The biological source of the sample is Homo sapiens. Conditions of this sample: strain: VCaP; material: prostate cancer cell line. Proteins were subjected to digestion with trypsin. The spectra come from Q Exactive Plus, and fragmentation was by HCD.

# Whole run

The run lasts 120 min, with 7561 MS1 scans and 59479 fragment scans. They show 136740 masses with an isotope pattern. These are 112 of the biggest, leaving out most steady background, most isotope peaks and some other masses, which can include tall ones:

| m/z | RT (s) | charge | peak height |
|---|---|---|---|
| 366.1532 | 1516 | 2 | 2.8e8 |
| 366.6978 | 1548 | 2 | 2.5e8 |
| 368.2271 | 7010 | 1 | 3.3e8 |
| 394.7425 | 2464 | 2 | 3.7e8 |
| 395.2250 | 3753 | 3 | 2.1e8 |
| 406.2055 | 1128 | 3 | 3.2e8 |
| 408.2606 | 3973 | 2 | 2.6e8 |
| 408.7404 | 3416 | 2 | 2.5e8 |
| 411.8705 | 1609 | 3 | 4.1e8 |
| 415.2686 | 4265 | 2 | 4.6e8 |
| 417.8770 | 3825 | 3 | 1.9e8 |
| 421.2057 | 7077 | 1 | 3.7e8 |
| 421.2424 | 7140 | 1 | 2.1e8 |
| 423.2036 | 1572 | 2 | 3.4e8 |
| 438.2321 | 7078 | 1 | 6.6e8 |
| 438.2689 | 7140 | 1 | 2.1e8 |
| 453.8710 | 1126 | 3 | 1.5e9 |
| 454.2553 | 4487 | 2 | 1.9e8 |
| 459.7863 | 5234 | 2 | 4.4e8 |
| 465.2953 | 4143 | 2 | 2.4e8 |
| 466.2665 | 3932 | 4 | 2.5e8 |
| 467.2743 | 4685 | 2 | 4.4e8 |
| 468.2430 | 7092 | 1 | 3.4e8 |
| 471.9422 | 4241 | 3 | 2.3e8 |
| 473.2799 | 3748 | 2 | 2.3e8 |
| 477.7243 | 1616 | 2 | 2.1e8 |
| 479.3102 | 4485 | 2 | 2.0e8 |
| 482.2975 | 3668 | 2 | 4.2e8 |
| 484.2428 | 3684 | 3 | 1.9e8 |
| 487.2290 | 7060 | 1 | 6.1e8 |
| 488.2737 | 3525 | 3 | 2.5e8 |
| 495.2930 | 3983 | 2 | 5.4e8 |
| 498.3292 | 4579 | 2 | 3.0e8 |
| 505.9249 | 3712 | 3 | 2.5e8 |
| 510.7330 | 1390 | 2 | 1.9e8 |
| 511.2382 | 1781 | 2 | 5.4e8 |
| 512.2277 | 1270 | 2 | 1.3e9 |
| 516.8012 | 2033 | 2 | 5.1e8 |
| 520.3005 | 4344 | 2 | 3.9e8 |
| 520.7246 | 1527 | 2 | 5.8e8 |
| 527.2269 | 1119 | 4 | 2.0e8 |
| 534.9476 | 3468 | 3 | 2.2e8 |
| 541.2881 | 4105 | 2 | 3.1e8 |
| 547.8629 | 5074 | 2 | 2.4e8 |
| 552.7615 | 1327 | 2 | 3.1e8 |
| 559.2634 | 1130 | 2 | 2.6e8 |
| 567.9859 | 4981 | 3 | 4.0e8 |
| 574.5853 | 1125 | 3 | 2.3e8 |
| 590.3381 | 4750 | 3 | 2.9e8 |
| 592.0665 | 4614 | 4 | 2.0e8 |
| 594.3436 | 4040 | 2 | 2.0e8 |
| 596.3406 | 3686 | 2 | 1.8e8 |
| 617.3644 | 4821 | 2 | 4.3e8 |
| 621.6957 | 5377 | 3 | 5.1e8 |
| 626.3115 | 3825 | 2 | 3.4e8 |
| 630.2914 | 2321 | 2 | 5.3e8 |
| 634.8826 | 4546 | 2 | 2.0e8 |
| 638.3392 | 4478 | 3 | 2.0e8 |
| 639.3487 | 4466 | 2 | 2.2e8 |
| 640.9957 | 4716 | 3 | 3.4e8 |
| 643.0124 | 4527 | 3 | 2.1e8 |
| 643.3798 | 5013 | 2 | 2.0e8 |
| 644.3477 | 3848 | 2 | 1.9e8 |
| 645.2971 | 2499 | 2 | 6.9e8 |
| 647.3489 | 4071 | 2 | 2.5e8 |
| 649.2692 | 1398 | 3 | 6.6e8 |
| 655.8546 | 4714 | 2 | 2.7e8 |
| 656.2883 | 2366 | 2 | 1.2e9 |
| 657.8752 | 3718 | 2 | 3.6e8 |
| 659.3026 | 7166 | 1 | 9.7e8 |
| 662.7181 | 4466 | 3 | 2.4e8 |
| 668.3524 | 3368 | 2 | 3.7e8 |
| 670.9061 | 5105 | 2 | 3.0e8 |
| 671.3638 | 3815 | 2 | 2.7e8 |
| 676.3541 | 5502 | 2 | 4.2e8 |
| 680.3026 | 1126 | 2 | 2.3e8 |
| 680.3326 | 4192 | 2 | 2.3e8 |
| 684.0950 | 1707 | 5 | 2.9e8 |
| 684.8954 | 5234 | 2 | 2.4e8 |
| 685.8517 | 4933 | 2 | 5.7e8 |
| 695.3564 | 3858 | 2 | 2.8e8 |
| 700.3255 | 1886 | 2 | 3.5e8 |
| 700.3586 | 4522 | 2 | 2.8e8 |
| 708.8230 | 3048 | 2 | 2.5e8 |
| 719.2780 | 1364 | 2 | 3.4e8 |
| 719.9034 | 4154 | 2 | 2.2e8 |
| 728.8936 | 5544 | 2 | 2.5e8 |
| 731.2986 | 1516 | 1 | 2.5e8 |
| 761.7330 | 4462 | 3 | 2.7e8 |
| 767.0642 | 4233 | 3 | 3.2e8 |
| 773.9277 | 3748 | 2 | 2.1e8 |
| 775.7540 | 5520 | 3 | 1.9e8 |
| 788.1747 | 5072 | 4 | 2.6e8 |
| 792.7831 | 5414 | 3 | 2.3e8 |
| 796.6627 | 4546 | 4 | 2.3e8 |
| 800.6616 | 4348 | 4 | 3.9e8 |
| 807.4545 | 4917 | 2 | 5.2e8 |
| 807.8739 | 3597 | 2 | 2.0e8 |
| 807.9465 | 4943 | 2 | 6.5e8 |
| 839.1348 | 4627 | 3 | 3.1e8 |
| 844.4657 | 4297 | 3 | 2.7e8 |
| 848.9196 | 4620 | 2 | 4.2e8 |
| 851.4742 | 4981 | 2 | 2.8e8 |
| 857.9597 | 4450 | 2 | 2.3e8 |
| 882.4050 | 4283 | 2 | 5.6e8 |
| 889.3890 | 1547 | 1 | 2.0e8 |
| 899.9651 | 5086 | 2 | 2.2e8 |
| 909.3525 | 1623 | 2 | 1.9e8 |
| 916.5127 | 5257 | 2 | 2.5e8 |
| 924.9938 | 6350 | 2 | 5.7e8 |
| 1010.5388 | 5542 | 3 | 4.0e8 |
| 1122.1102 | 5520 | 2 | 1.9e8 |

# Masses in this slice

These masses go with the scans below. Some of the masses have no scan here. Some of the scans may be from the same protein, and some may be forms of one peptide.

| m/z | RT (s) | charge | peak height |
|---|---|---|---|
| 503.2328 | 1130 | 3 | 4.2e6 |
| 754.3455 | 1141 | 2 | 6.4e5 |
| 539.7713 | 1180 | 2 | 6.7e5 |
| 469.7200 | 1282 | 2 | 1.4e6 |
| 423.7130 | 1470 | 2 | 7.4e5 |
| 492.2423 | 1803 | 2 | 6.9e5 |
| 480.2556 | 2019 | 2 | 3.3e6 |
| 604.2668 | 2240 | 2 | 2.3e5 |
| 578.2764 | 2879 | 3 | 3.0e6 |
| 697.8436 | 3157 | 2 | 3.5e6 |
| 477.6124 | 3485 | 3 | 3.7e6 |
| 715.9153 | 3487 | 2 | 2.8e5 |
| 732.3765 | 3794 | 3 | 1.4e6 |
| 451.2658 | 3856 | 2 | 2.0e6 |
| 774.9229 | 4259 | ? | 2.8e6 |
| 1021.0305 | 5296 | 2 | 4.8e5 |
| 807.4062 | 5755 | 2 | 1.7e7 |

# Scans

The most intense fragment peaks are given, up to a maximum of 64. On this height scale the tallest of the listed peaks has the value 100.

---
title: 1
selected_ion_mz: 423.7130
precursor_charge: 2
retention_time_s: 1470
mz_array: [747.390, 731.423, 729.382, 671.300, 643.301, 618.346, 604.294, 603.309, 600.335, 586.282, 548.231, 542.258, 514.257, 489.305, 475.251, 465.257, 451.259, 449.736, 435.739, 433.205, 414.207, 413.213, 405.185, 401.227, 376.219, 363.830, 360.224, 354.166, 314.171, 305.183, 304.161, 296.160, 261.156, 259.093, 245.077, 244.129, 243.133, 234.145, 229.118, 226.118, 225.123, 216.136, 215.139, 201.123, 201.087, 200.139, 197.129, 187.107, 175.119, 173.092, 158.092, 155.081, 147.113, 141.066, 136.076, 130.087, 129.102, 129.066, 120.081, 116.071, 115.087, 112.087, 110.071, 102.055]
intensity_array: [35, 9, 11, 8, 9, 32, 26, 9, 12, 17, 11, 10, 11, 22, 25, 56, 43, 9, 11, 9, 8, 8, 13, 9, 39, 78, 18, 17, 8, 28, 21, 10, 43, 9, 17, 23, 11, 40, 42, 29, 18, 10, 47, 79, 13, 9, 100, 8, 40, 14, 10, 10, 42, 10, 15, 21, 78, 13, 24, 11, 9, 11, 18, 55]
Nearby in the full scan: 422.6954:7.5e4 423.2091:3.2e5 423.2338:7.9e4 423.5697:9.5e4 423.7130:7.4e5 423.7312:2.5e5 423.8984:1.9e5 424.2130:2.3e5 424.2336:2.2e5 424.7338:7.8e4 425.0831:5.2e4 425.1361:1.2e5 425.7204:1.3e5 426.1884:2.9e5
Best match: ELEDVNK, high, 99%
Protein: 3',5'-cyclic-AMP phosphodiesterase 4D (PDE4D, Q08499)
Fragment annotation: 102.055 (a1), 129.102 (y1-H2O), 130.087 (y1-NH3), 147.113 (y1), 215.139 (a2), 225.123 (b2-H2O), 243.133 (b2), 244.129 (y2-NH3), 261.156 (y2), 354.166 (b3-H2O), 360.224 (y3), 475.251 (y4), 604.294 (y5)
Likely interfering peptide: VEEIAASK [z=2] - 229.118 (b2), 234.145 (y2), 305.183 (y3), 376.219 (y4), 489.305 (y5), 618.346 (y6), 747.390 (y7)

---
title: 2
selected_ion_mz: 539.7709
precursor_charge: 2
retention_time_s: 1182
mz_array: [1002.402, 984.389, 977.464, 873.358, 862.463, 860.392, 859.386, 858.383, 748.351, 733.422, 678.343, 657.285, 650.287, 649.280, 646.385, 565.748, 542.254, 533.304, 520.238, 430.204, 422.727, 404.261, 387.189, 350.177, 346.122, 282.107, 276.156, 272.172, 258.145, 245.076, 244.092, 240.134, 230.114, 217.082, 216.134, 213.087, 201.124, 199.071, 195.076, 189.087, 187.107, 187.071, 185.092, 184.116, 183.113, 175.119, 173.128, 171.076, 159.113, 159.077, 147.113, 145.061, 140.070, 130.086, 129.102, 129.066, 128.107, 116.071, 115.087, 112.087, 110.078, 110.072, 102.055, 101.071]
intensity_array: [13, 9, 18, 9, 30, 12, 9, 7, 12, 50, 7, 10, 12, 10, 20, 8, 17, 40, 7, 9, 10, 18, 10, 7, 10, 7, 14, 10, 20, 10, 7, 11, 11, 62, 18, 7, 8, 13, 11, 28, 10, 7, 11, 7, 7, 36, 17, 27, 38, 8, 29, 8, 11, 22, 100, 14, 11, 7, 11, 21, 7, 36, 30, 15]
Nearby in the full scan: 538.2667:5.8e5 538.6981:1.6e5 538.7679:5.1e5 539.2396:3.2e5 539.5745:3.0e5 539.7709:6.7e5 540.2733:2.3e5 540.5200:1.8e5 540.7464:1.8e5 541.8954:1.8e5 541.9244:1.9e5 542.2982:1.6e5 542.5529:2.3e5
Best match: TDESIETKR, high, 99%
Protein: Succinate dehydrogenase assembly factor 2, mitochondrial (SDHAF2, Q9NX18)
Fragment annotation: 102.055 (imm E), 112.087 (imm R-NH3), 175.119 (y1), 189.087 (a2), 199.071 (b2-H2O), 217.082 (b2), 346.122 (b3), 404.261 (y3), 422.727 (y7-H2O(2+)), 533.304 (y4), 646.385 (y5), 733.422 (y6), 862.463 (y7)

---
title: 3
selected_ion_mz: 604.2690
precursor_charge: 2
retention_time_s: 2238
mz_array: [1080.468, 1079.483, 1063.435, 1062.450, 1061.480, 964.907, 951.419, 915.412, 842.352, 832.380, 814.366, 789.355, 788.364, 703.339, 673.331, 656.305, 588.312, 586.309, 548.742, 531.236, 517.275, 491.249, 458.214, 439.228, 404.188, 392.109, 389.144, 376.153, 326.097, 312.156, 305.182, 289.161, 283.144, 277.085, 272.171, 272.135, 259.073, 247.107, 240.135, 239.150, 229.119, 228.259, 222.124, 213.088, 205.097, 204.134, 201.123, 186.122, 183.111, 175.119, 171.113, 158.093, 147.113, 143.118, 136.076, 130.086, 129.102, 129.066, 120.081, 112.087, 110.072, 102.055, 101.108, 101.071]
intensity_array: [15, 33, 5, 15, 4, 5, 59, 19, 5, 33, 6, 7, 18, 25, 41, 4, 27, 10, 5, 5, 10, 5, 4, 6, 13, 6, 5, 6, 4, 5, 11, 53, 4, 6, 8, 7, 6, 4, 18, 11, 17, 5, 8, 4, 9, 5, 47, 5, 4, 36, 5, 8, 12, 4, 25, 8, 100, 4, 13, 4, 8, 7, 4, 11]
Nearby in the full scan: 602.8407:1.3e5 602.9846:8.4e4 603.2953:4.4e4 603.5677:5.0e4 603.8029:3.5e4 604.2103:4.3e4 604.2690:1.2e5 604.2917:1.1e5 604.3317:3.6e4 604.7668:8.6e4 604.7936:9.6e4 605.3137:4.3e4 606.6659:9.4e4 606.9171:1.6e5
Best match: DIM(ox)EDAIDNR, high, 99%
Protein: Syntaxin-binding protein 3 (STXBP3, O00186)
Fragment annotation: 102.055 (imm E), 112.087 (imm R-NH3), 158.093 (y1-NH3), 175.119 (y1), 201.123 (a2), 229.119 (b2), 272.135 (y2-NH3), 289.161 (y2), 312.156 (b3-CH4SO), 376.153 (b3), 392.109 (int. M(ox)ED), 404.188 (y3), 517.275 (y4), 588.312 (y5), 703.339 (y6), 814.366 (y7-H2O), 832.380 (y7), 915.412 (y8-CH4SO)
Likely interfering peptide: KQYDSFTYR [z=2] - 439.228 (y3), 673.331 (y5), 951.419 (y7), 1079.483 (y8)

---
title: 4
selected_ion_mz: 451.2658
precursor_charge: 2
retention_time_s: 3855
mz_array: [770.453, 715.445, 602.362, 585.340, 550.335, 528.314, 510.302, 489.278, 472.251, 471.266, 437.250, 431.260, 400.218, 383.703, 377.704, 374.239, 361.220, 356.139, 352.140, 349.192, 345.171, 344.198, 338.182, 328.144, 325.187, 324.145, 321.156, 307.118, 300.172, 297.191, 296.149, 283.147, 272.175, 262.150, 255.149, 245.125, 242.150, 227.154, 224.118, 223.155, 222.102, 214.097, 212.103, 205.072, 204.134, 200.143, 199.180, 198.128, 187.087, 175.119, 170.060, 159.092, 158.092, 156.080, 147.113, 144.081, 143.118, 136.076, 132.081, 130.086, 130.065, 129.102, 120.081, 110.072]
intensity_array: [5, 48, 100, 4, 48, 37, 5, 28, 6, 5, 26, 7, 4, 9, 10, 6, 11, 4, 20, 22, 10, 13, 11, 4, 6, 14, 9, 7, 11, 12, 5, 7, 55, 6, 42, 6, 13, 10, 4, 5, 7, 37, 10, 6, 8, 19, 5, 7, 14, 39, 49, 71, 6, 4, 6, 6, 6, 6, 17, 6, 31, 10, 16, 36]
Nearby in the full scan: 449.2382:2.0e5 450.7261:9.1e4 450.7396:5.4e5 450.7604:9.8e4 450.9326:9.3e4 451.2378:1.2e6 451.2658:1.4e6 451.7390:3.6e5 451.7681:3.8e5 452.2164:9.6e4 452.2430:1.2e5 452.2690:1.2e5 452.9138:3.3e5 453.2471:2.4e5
Best match: WLLQVSR, high, 99%
Protein: Post-GPI attachment to proteins factor 6 (PGAP6, Q9HCN3)
Fragment annotation: 158.092 (y1-NH3), 159.092 (imm W), 175.119 (y1), 245.125 (y2-NH3), 262.150 (y2), 272.175 (a2), 300.172 (b2), 361.220 (y3), 471.266 (y4-H2O), 472.251 (y4-NH3), 489.278 (y4), 585.340 (y5-NH3), 602.362 (y5), 715.445 (y6)

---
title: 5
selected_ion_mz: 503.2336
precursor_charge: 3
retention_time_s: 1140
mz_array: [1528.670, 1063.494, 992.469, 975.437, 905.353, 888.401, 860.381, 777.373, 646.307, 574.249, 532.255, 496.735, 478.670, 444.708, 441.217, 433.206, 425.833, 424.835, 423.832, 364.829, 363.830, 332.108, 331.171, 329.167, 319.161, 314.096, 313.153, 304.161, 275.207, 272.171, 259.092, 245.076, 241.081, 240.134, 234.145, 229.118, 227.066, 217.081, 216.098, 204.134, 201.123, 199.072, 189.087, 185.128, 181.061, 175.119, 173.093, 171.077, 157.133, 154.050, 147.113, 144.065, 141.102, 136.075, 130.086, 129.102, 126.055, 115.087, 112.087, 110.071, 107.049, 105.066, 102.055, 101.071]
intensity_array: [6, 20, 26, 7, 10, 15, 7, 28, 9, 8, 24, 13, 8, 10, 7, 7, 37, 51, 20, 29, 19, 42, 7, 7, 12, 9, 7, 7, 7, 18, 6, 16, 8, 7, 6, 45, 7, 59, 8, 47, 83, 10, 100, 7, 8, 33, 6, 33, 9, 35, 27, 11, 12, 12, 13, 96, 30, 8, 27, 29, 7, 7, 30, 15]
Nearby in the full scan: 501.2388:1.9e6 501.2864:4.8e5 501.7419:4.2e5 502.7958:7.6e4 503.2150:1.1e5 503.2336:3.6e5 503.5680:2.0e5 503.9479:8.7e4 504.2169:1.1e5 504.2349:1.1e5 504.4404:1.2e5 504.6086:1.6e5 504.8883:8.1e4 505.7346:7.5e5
Best match: SEDIASQSNKEN(deam)GK, high, 99%
Protein: Zinc finger CCCH domain-containing protein 7A (ZC3H7A, Q8IWR0)
Fragment annotation: 101.071 (imm Q), 102.055 (imm E), 129.102 (y1-H2O), 130.086 (y1-NH3), 147.113 (y1), 189.087 (a2), 199.072 (b2-H2O), 204.134 (y2), 217.081 (b2), 314.096 (b3-H2O), 319.161 (y3), 332.108 (b3), 444.708 (y8-NH3(2+)), 496.735 (y9(2+)), 532.255 (y10(2+)), 646.307 (y12(2+)), 777.373 (y7), 888.401 (y8-NH3), 975.437 (y9-NH3), 992.469 (y9), 1063.494 (y10)

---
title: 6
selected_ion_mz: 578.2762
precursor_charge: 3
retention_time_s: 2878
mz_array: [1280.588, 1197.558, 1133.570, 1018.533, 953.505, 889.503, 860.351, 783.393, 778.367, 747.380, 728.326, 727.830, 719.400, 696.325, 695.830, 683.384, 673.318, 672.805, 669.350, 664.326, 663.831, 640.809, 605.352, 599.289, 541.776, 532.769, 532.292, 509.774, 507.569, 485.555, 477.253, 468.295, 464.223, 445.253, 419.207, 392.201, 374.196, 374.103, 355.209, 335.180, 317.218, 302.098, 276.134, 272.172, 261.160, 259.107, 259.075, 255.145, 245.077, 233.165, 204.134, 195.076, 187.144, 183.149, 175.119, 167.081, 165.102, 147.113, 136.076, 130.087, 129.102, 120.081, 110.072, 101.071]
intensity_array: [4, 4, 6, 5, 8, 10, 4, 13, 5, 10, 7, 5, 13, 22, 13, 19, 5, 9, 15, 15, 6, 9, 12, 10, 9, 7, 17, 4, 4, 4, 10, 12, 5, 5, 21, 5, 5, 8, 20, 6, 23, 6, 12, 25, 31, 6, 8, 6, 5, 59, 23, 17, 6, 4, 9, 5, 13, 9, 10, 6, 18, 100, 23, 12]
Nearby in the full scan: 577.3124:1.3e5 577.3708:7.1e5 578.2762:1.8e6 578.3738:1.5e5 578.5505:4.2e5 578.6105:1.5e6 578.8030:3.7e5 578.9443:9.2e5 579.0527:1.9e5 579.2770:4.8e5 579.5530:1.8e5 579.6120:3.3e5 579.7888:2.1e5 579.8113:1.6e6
Best match: IFQM(ox)DEGLNHIM(ox)PR, high, 99%
Protein: Ubiquitin carboxyl-terminal hydrolase 4 (USP4, Q13107)
Fragment annotation: 101.071 (imm Q), 110.072 (imm H), 120.081 (imm F), 175.119 (y1), 233.165 (a2), 245.077 (int. DE), 255.145 (y2-NH3), 261.160 (b2), 272.172 (y2), 276.134 (int. FQ), 302.098 (int. DEG), 335.180 (y5(2+)), 355.209 (y3-CH4SO), 392.201 (y6(2+)), 419.207 (y3), 445.253 (y8-CH4SO(2+)), 468.295 (y4-CH4SO), 477.253 (y8(2+)), 509.774 (y9-CH4SO(2+)), 532.292 (y4), 532.769 (y9-H2O(2+)), 541.776 (y9(2+)), 599.289 (y10(2+)), 605.352 (y5-CH4SO), 640.809 (y11-CH4SO(2+)), 669.350 (y5), 672.805 (y11(2+)), 719.400 (y6-CH4SO), 727.830 (y12-H2O(2+)), 728.326 (y12-NH3(2+)), 783.393 (y6), 889.503 (y8-CH4SO), 953.505 (y8), 1133.570 (y10-CH4SO), 1197.558 (y10)

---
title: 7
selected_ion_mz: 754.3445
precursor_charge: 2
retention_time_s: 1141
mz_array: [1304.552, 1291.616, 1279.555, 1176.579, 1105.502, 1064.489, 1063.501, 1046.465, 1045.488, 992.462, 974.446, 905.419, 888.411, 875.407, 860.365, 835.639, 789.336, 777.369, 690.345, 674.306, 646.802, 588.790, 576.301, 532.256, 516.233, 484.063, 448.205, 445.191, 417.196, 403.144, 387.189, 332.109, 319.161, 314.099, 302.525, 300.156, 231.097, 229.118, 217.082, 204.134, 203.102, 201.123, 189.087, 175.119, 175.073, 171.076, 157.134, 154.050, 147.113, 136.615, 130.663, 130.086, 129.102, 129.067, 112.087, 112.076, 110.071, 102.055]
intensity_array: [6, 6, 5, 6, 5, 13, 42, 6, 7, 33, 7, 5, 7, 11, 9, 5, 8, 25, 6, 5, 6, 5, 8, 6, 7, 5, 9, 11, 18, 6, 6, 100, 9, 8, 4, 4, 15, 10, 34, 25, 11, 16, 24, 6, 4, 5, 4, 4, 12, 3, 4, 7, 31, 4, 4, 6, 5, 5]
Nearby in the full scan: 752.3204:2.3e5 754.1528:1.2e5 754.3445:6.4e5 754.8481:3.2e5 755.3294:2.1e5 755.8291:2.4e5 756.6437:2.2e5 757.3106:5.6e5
The same neutral mass as scan 5, at another charge and at about the same time. The peaks in common include that scan's b3, y1, y2, y3, y7, y9, y10 and y10(2+).
Best match: SEDIASQSNKEN(deam)GK, high, 99%
Protein: Zinc finger CCCH domain-containing protein 7A (ZC3H7A, Q8IWR0)
Fragment annotation: 102.055 (imm E), 129.102 (y1-H2O), 130.086 (y1-NH3), 147.113 (y1), 189.087 (a2), 201.123 (int. DI-CO), 204.134 (y2), 217.082 (b2), 229.118 (int. DI), 300.156 (int. DIA), 314.099 (b3-H2O), 319.161 (y3), 332.109 (b3), 387.189 (int. DIAS), 417.196 (a4), 445.191 (b4), 448.205 (y4), 516.233 (b5), 532.256 (y10(2+)), 576.301 (y5), 588.790 (y11(2+)), 690.345 (y6), 777.369 (y7), 888.411 (y8-NH3), 905.419 (y8), 974.446 (y9-H2O), 992.462 (y9), 1045.488 (y10-H2O), 1046.465 (y10-NH3), 1063.501 (y10), 1176.579 (y11), 1291.616 (y12), 1304.552 (b12)

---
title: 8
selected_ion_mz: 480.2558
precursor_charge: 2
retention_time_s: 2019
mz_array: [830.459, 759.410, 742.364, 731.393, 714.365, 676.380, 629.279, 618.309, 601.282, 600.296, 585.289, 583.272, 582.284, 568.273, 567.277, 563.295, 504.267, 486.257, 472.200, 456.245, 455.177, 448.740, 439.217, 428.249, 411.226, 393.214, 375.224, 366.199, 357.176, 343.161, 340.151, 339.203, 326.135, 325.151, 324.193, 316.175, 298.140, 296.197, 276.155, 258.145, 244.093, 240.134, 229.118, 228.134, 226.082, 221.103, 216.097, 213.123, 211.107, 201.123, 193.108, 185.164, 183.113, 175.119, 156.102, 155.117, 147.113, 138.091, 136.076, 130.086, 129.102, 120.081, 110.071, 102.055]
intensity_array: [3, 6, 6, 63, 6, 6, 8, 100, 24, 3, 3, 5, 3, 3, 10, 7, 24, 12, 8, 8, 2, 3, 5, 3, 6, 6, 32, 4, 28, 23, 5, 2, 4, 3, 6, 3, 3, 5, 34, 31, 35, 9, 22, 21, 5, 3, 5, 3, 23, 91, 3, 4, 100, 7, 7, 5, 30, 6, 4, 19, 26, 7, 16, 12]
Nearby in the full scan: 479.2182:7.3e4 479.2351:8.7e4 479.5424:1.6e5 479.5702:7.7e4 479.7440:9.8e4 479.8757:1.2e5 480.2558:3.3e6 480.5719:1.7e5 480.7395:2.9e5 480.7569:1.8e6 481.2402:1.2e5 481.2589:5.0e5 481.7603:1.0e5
Best match: EVINEVEK, high, 99%
Protein: STE20-like serine/threonine-protein kinase (SLK, Q9H2G2)
Fragment annotation: 102.055 (a1), 129.102 (y1-H2O), 130.086 (y1-NH3), 147.113 (y1), 201.123 (a2), 211.107 (b2-H2O), 216.097 (int. NE-CO), 226.082 (int. NE-H2O), 228.134 (int. IN), 229.118 (b2), 244.093 (int. NE), 258.145 (y2-H2O), 276.155 (y2), 324.193 (b3-H2O), 325.151 (int. NEV-H2O), 343.161 (int. NEV), 357.176 (int. INE), 366.199 (y6(2+)), 375.224 (y3), 428.249 (a4), 439.217 (b4-NH3), 456.245 (b4), 472.200 (int. NEVE), 486.257 (y4-H2O), 504.267 (y4), 567.277 (b5-H2O), 585.289 (b5), 600.296 (y5-H2O), 601.282 (y5-NH3), 618.309 (y5), 714.365 (y6-NH3), 731.393 (y6), 830.459 (y7)

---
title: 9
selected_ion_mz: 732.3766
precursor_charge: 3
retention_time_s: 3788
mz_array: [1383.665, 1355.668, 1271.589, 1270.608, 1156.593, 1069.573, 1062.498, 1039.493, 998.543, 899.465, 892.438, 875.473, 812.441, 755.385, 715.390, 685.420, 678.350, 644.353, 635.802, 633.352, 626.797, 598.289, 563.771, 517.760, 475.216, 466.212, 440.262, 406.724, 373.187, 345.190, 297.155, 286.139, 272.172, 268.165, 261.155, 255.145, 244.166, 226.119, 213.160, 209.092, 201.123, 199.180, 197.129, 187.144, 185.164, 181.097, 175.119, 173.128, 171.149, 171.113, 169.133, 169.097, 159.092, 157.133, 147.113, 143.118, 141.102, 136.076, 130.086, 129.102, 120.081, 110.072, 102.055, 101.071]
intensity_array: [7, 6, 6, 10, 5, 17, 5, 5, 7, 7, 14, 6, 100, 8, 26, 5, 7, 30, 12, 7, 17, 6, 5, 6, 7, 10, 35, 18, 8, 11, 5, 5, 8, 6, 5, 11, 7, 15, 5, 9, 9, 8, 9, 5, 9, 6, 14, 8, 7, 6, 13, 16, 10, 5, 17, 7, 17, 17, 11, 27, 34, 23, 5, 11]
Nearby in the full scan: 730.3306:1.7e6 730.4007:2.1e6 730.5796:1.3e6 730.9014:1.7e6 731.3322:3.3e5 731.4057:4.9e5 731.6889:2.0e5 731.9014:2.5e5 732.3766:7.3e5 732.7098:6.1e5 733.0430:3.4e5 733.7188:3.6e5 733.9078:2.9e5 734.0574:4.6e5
Best match: (pyro)-QPIPAQHHFSSGIPAGFPAPR, high, 99%
Protein: Tyrosine-protein phosphatase non-receptor type 23 (PTPN23, Q9H3S7)
Fragment annotation: 101.071 (imm Q), 110.072 (imm H), 120.081 (imm F), 141.102 (int. PA-CO), 143.118 (int. GI-CO), 169.097 (int. PA), 171.113 (int. GI), 175.119 (y1), 181.097 (a2), 209.092 (b2), 226.119 (int. PAG), 255.145 (y2-NH3), 268.165 (int. GIP), 272.172 (y2), 297.155 (int. PAQ), 373.187 (int. PAGF), 406.724 (y8(2+)), 440.262 (y4), 563.771 (b10(2+)), 598.289 (b11-H2O(2+)), 626.797 (b12-H2O(2+)), 635.802 (b12(2+)), 644.353 (y6), 715.390 (y7), 755.385 (b7), 812.441 (y8), 892.438 (b8), 1069.573 (y11), 1156.593 (y12), 1270.608 (b12), 1383.665 (b13)

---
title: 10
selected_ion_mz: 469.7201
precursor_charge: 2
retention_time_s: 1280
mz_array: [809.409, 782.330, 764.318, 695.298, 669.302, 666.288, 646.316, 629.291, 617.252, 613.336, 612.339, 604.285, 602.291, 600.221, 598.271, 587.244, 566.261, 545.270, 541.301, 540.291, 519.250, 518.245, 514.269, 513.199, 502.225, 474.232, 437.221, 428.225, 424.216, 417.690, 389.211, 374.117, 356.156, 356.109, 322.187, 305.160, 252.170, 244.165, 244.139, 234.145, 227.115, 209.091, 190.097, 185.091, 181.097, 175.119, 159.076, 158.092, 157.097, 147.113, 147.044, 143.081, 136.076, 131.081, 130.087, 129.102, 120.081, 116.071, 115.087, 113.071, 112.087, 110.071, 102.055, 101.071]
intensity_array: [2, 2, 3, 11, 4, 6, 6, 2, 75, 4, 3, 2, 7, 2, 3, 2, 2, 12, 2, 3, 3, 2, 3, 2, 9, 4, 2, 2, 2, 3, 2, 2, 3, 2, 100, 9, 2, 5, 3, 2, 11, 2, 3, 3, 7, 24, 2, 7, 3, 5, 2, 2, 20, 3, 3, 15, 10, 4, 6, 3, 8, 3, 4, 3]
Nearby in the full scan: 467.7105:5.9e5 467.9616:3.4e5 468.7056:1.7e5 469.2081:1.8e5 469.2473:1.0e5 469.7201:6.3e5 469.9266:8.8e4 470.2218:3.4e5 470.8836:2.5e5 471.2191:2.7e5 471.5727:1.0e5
Best match: SREEDFR, high, 99%
Protein: RNA-binding protein 12B (RBM12B, Q8IXT5)
Fragment annotation: 102.055 (imm E), 112.087 (imm R-NH3), 120.081 (imm F), 158.092 (y1-NH3), 175.119 (y1), 227.115 (b2-NH3), 244.139 (b2), 305.160 (y2-NH3), 322.187 (y2), 356.109 (int. EED-H2O), 356.156 (b3-NH3), 374.117 (int. EED), 417.690 (y6-NH3(2+)), 474.232 (a4), 502.225 (b4), 566.261 (y4), 600.221 (b5-NH3), 617.252 (b5), 695.298 (y5), 764.318 (b6)

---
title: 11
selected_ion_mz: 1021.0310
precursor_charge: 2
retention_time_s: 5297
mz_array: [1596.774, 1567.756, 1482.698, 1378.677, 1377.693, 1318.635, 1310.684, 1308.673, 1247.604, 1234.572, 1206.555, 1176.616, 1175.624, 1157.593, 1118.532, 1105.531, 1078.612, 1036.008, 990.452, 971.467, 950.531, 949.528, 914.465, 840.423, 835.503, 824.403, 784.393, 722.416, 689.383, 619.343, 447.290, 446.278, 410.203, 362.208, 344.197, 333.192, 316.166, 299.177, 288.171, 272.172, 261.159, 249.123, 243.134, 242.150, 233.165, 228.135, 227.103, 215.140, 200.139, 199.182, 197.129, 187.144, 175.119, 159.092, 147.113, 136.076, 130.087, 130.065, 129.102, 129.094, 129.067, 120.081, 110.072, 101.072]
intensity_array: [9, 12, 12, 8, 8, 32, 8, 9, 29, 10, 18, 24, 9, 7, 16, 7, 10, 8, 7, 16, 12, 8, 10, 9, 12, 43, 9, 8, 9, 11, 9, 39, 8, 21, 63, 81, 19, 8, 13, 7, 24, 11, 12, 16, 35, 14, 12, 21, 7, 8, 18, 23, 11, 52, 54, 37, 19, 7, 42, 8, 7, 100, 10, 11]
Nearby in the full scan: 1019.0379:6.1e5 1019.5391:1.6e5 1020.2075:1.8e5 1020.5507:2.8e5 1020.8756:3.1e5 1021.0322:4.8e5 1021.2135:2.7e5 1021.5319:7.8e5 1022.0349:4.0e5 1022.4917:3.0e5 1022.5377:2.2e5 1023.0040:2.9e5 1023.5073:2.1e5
Best match: LTFLEEDDKDLYILWK, high, 99%
Protein: Dipeptidyl peptidase 3 (DPP3, Q9NY33)
Fragment annotation: 120.081 (imm F), 129.102 (y1-H2O), 130.087 (y1-NH3), 136.076 (imm Y), 147.113 (y1), 159.092 (imm W), 187.144 (a2), 197.129 (b2-H2O), 215.140 (b2), 233.165 (int. FL-CO), 243.134 (int. LE), 249.123 (int. TF), 261.159 (int. FL), 316.166 (y2-NH3), 333.192 (y2), 344.197 (b3-H2O), 362.208 (b3), 446.278 (y3), 722.416 (y5), 835.503 (y6), 840.423 (y13(2+)), 950.531 (y7), 1078.612 (y8), 1175.624 (y9-H2O), 1176.616 (y9-NH3), 1206.555 (b10), 1308.673 (y10), 1482.698 (b12)

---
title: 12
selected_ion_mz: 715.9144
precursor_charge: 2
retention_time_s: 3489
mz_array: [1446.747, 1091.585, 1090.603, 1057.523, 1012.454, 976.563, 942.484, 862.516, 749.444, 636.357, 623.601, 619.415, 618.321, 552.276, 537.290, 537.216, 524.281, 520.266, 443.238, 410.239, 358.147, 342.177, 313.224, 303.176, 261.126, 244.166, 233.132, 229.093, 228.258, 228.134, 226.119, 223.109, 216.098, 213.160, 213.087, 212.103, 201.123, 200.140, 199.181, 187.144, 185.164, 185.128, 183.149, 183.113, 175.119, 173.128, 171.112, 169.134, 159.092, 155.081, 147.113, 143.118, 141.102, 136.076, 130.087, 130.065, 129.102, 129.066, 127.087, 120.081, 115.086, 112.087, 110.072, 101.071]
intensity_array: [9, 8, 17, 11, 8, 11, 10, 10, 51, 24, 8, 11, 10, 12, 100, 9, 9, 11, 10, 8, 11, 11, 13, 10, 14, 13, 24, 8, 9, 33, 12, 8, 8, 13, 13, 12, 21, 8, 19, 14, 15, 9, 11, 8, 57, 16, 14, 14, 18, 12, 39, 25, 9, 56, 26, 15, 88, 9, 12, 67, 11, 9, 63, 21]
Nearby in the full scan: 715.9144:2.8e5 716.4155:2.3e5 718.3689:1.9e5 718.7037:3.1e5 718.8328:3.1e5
Best match: LGGINNILVPHQR, high, 99%
Protein: Protein argonaute-1 (AGO1, Q9UL18) (or a close relative)
Fragment annotation: 101.071 (imm Q), 110.072 (imm H), 112.087 (imm R-NH3), 143.118 (a2), 171.112 (b2), 175.119 (y1), 200.140 (a3), 228.134 (b3), 303.176 (y2), 342.177 (int. INN), 520.266 (y4-NH3), 537.290 (y4), 552.276 (b6-NH3), 636.357 (y5), 749.444 (y6), 862.516 (y7), 976.563 (y8), 1090.603 (y9)

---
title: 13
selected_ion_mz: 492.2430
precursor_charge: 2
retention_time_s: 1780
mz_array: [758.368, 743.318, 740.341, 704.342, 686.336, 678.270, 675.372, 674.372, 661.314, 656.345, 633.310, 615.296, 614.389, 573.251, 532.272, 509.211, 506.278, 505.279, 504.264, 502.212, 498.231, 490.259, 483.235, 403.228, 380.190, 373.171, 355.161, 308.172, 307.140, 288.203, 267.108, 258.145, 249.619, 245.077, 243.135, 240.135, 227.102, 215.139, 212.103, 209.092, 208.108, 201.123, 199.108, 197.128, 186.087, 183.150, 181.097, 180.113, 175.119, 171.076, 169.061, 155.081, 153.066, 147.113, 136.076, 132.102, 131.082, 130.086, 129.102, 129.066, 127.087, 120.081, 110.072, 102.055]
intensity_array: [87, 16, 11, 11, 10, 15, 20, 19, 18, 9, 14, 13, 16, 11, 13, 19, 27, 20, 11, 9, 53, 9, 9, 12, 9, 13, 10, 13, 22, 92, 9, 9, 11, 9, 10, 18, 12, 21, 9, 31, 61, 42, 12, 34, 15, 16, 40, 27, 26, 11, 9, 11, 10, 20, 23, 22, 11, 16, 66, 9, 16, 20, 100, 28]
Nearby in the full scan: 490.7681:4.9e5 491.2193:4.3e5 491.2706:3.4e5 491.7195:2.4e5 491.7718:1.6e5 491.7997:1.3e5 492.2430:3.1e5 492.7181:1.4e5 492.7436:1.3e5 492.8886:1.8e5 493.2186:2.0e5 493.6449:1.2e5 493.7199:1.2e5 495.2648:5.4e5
Best match: QPPEEDLR, high, 99%
Protein: RNA-binding protein 12B (RBM12B, Q8IXT5)
Fragment annotation: 102.055 (imm E), 175.119 (y1), 208.108 (b2-H2O), 209.092 (b2-NH3), 288.203 (y2), 403.228 (y3), 483.235 (p-H2O(2+)), 532.272 (y4), 661.314 (y5), 678.270 (b6-H2O), 758.368 (y6)

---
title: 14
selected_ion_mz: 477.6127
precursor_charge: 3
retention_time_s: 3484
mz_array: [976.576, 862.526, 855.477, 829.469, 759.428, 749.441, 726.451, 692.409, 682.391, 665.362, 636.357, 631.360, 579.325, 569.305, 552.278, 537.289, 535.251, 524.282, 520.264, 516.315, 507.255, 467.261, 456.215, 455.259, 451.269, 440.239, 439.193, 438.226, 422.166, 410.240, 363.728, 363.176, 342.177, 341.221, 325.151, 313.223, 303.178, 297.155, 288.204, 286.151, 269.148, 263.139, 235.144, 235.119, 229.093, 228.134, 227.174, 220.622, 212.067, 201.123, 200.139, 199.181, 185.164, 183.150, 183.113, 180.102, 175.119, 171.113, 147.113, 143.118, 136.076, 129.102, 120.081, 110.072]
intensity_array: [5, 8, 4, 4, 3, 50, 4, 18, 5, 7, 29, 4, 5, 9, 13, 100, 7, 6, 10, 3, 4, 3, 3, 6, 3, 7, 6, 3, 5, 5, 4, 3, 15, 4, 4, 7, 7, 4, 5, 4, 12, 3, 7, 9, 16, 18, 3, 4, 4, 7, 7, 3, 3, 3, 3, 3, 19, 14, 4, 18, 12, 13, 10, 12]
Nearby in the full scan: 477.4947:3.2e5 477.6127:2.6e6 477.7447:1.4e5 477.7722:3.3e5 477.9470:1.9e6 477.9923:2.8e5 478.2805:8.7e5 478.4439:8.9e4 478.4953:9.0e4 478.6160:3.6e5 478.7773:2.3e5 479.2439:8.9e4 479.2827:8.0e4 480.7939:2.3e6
Same neutral mass as scan 12, at another charge and at about the same time. Shared peaks include scan 12's b3, y1, y2, y4, y5, y6, y7 and y8.
Best match: LGGINNILVPHQR, high, 99%
Protein: Protein argonaute-1 (AGO1, Q9UL18) (or a close relative)
Fragment annotation: 110.072 (imm H), 143.118 (a2), 171.113 (b2), 175.119 (y1), 199.181 (int. IL-CO), 200.139 (a3), 220.622 (y3(2+)), 227.174 (int. IL), 228.134 (b3), 229.093 (int. NN), 235.119 (int. PH), 269.148 (y4(2+)), 286.151 (y2-NH3), 303.178 (y2), 313.223 (a4), 341.221 (b4), 342.177 (int. INN), 363.176 (int. PHQ), 440.239 (y3), 455.259 (b5), 520.264 (y4-NH3), 537.289 (y4), 552.278 (b6-NH3), 569.305 (b6), 636.357 (y5), 665.362 (b7-NH3), 682.391 (b7), 749.441 (y6), 862.526 (y7), 976.576 (y8)

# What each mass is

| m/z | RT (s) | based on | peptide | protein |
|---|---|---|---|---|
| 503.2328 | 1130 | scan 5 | SEDIASQSNKEN(deam)GK | ZC3H7A |
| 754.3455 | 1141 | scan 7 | SEDIASQSNKEN(deam)GK | ZC3H7A |
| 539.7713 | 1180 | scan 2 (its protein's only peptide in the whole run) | TDESIETKR | SDHAF2 (rests on one peptide) |
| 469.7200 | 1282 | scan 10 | SREEDFR | RBM12B |
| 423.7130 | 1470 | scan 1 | ELEDVNK | PDE4D |
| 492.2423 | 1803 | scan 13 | QPPEEDLR | RBM12B |
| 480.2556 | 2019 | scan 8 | EVINEVEK | SLK |
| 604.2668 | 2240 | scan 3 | DIM(ox)EDAIDNR | STXBP3 |
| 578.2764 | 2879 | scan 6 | IFQM(ox)DEGLNHIM(ox)PR | USP4 |
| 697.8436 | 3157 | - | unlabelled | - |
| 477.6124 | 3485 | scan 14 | LGGINNILVPHQR | AGO1 (or a close relative) |
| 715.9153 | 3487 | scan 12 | LGGINNILVPHQR | AGO1 (or a close relative) |
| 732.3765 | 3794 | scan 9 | (pyro)-QPIPAQHHFSSGIPAGFPAPR | PTPN23 |
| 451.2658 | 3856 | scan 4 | WLLQVSR | PGAP6 |
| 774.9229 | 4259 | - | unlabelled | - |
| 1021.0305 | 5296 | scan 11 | LTFLEEDDKDLYILWK | DPP3 |
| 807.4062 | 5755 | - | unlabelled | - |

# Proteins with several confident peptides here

- Scans 10 and 13: 2 peptides of RNA-binding protein 12B (RBM12B, Q8IXT5). These scans cover residues 653-660 and 798-804 of its 1001 residues.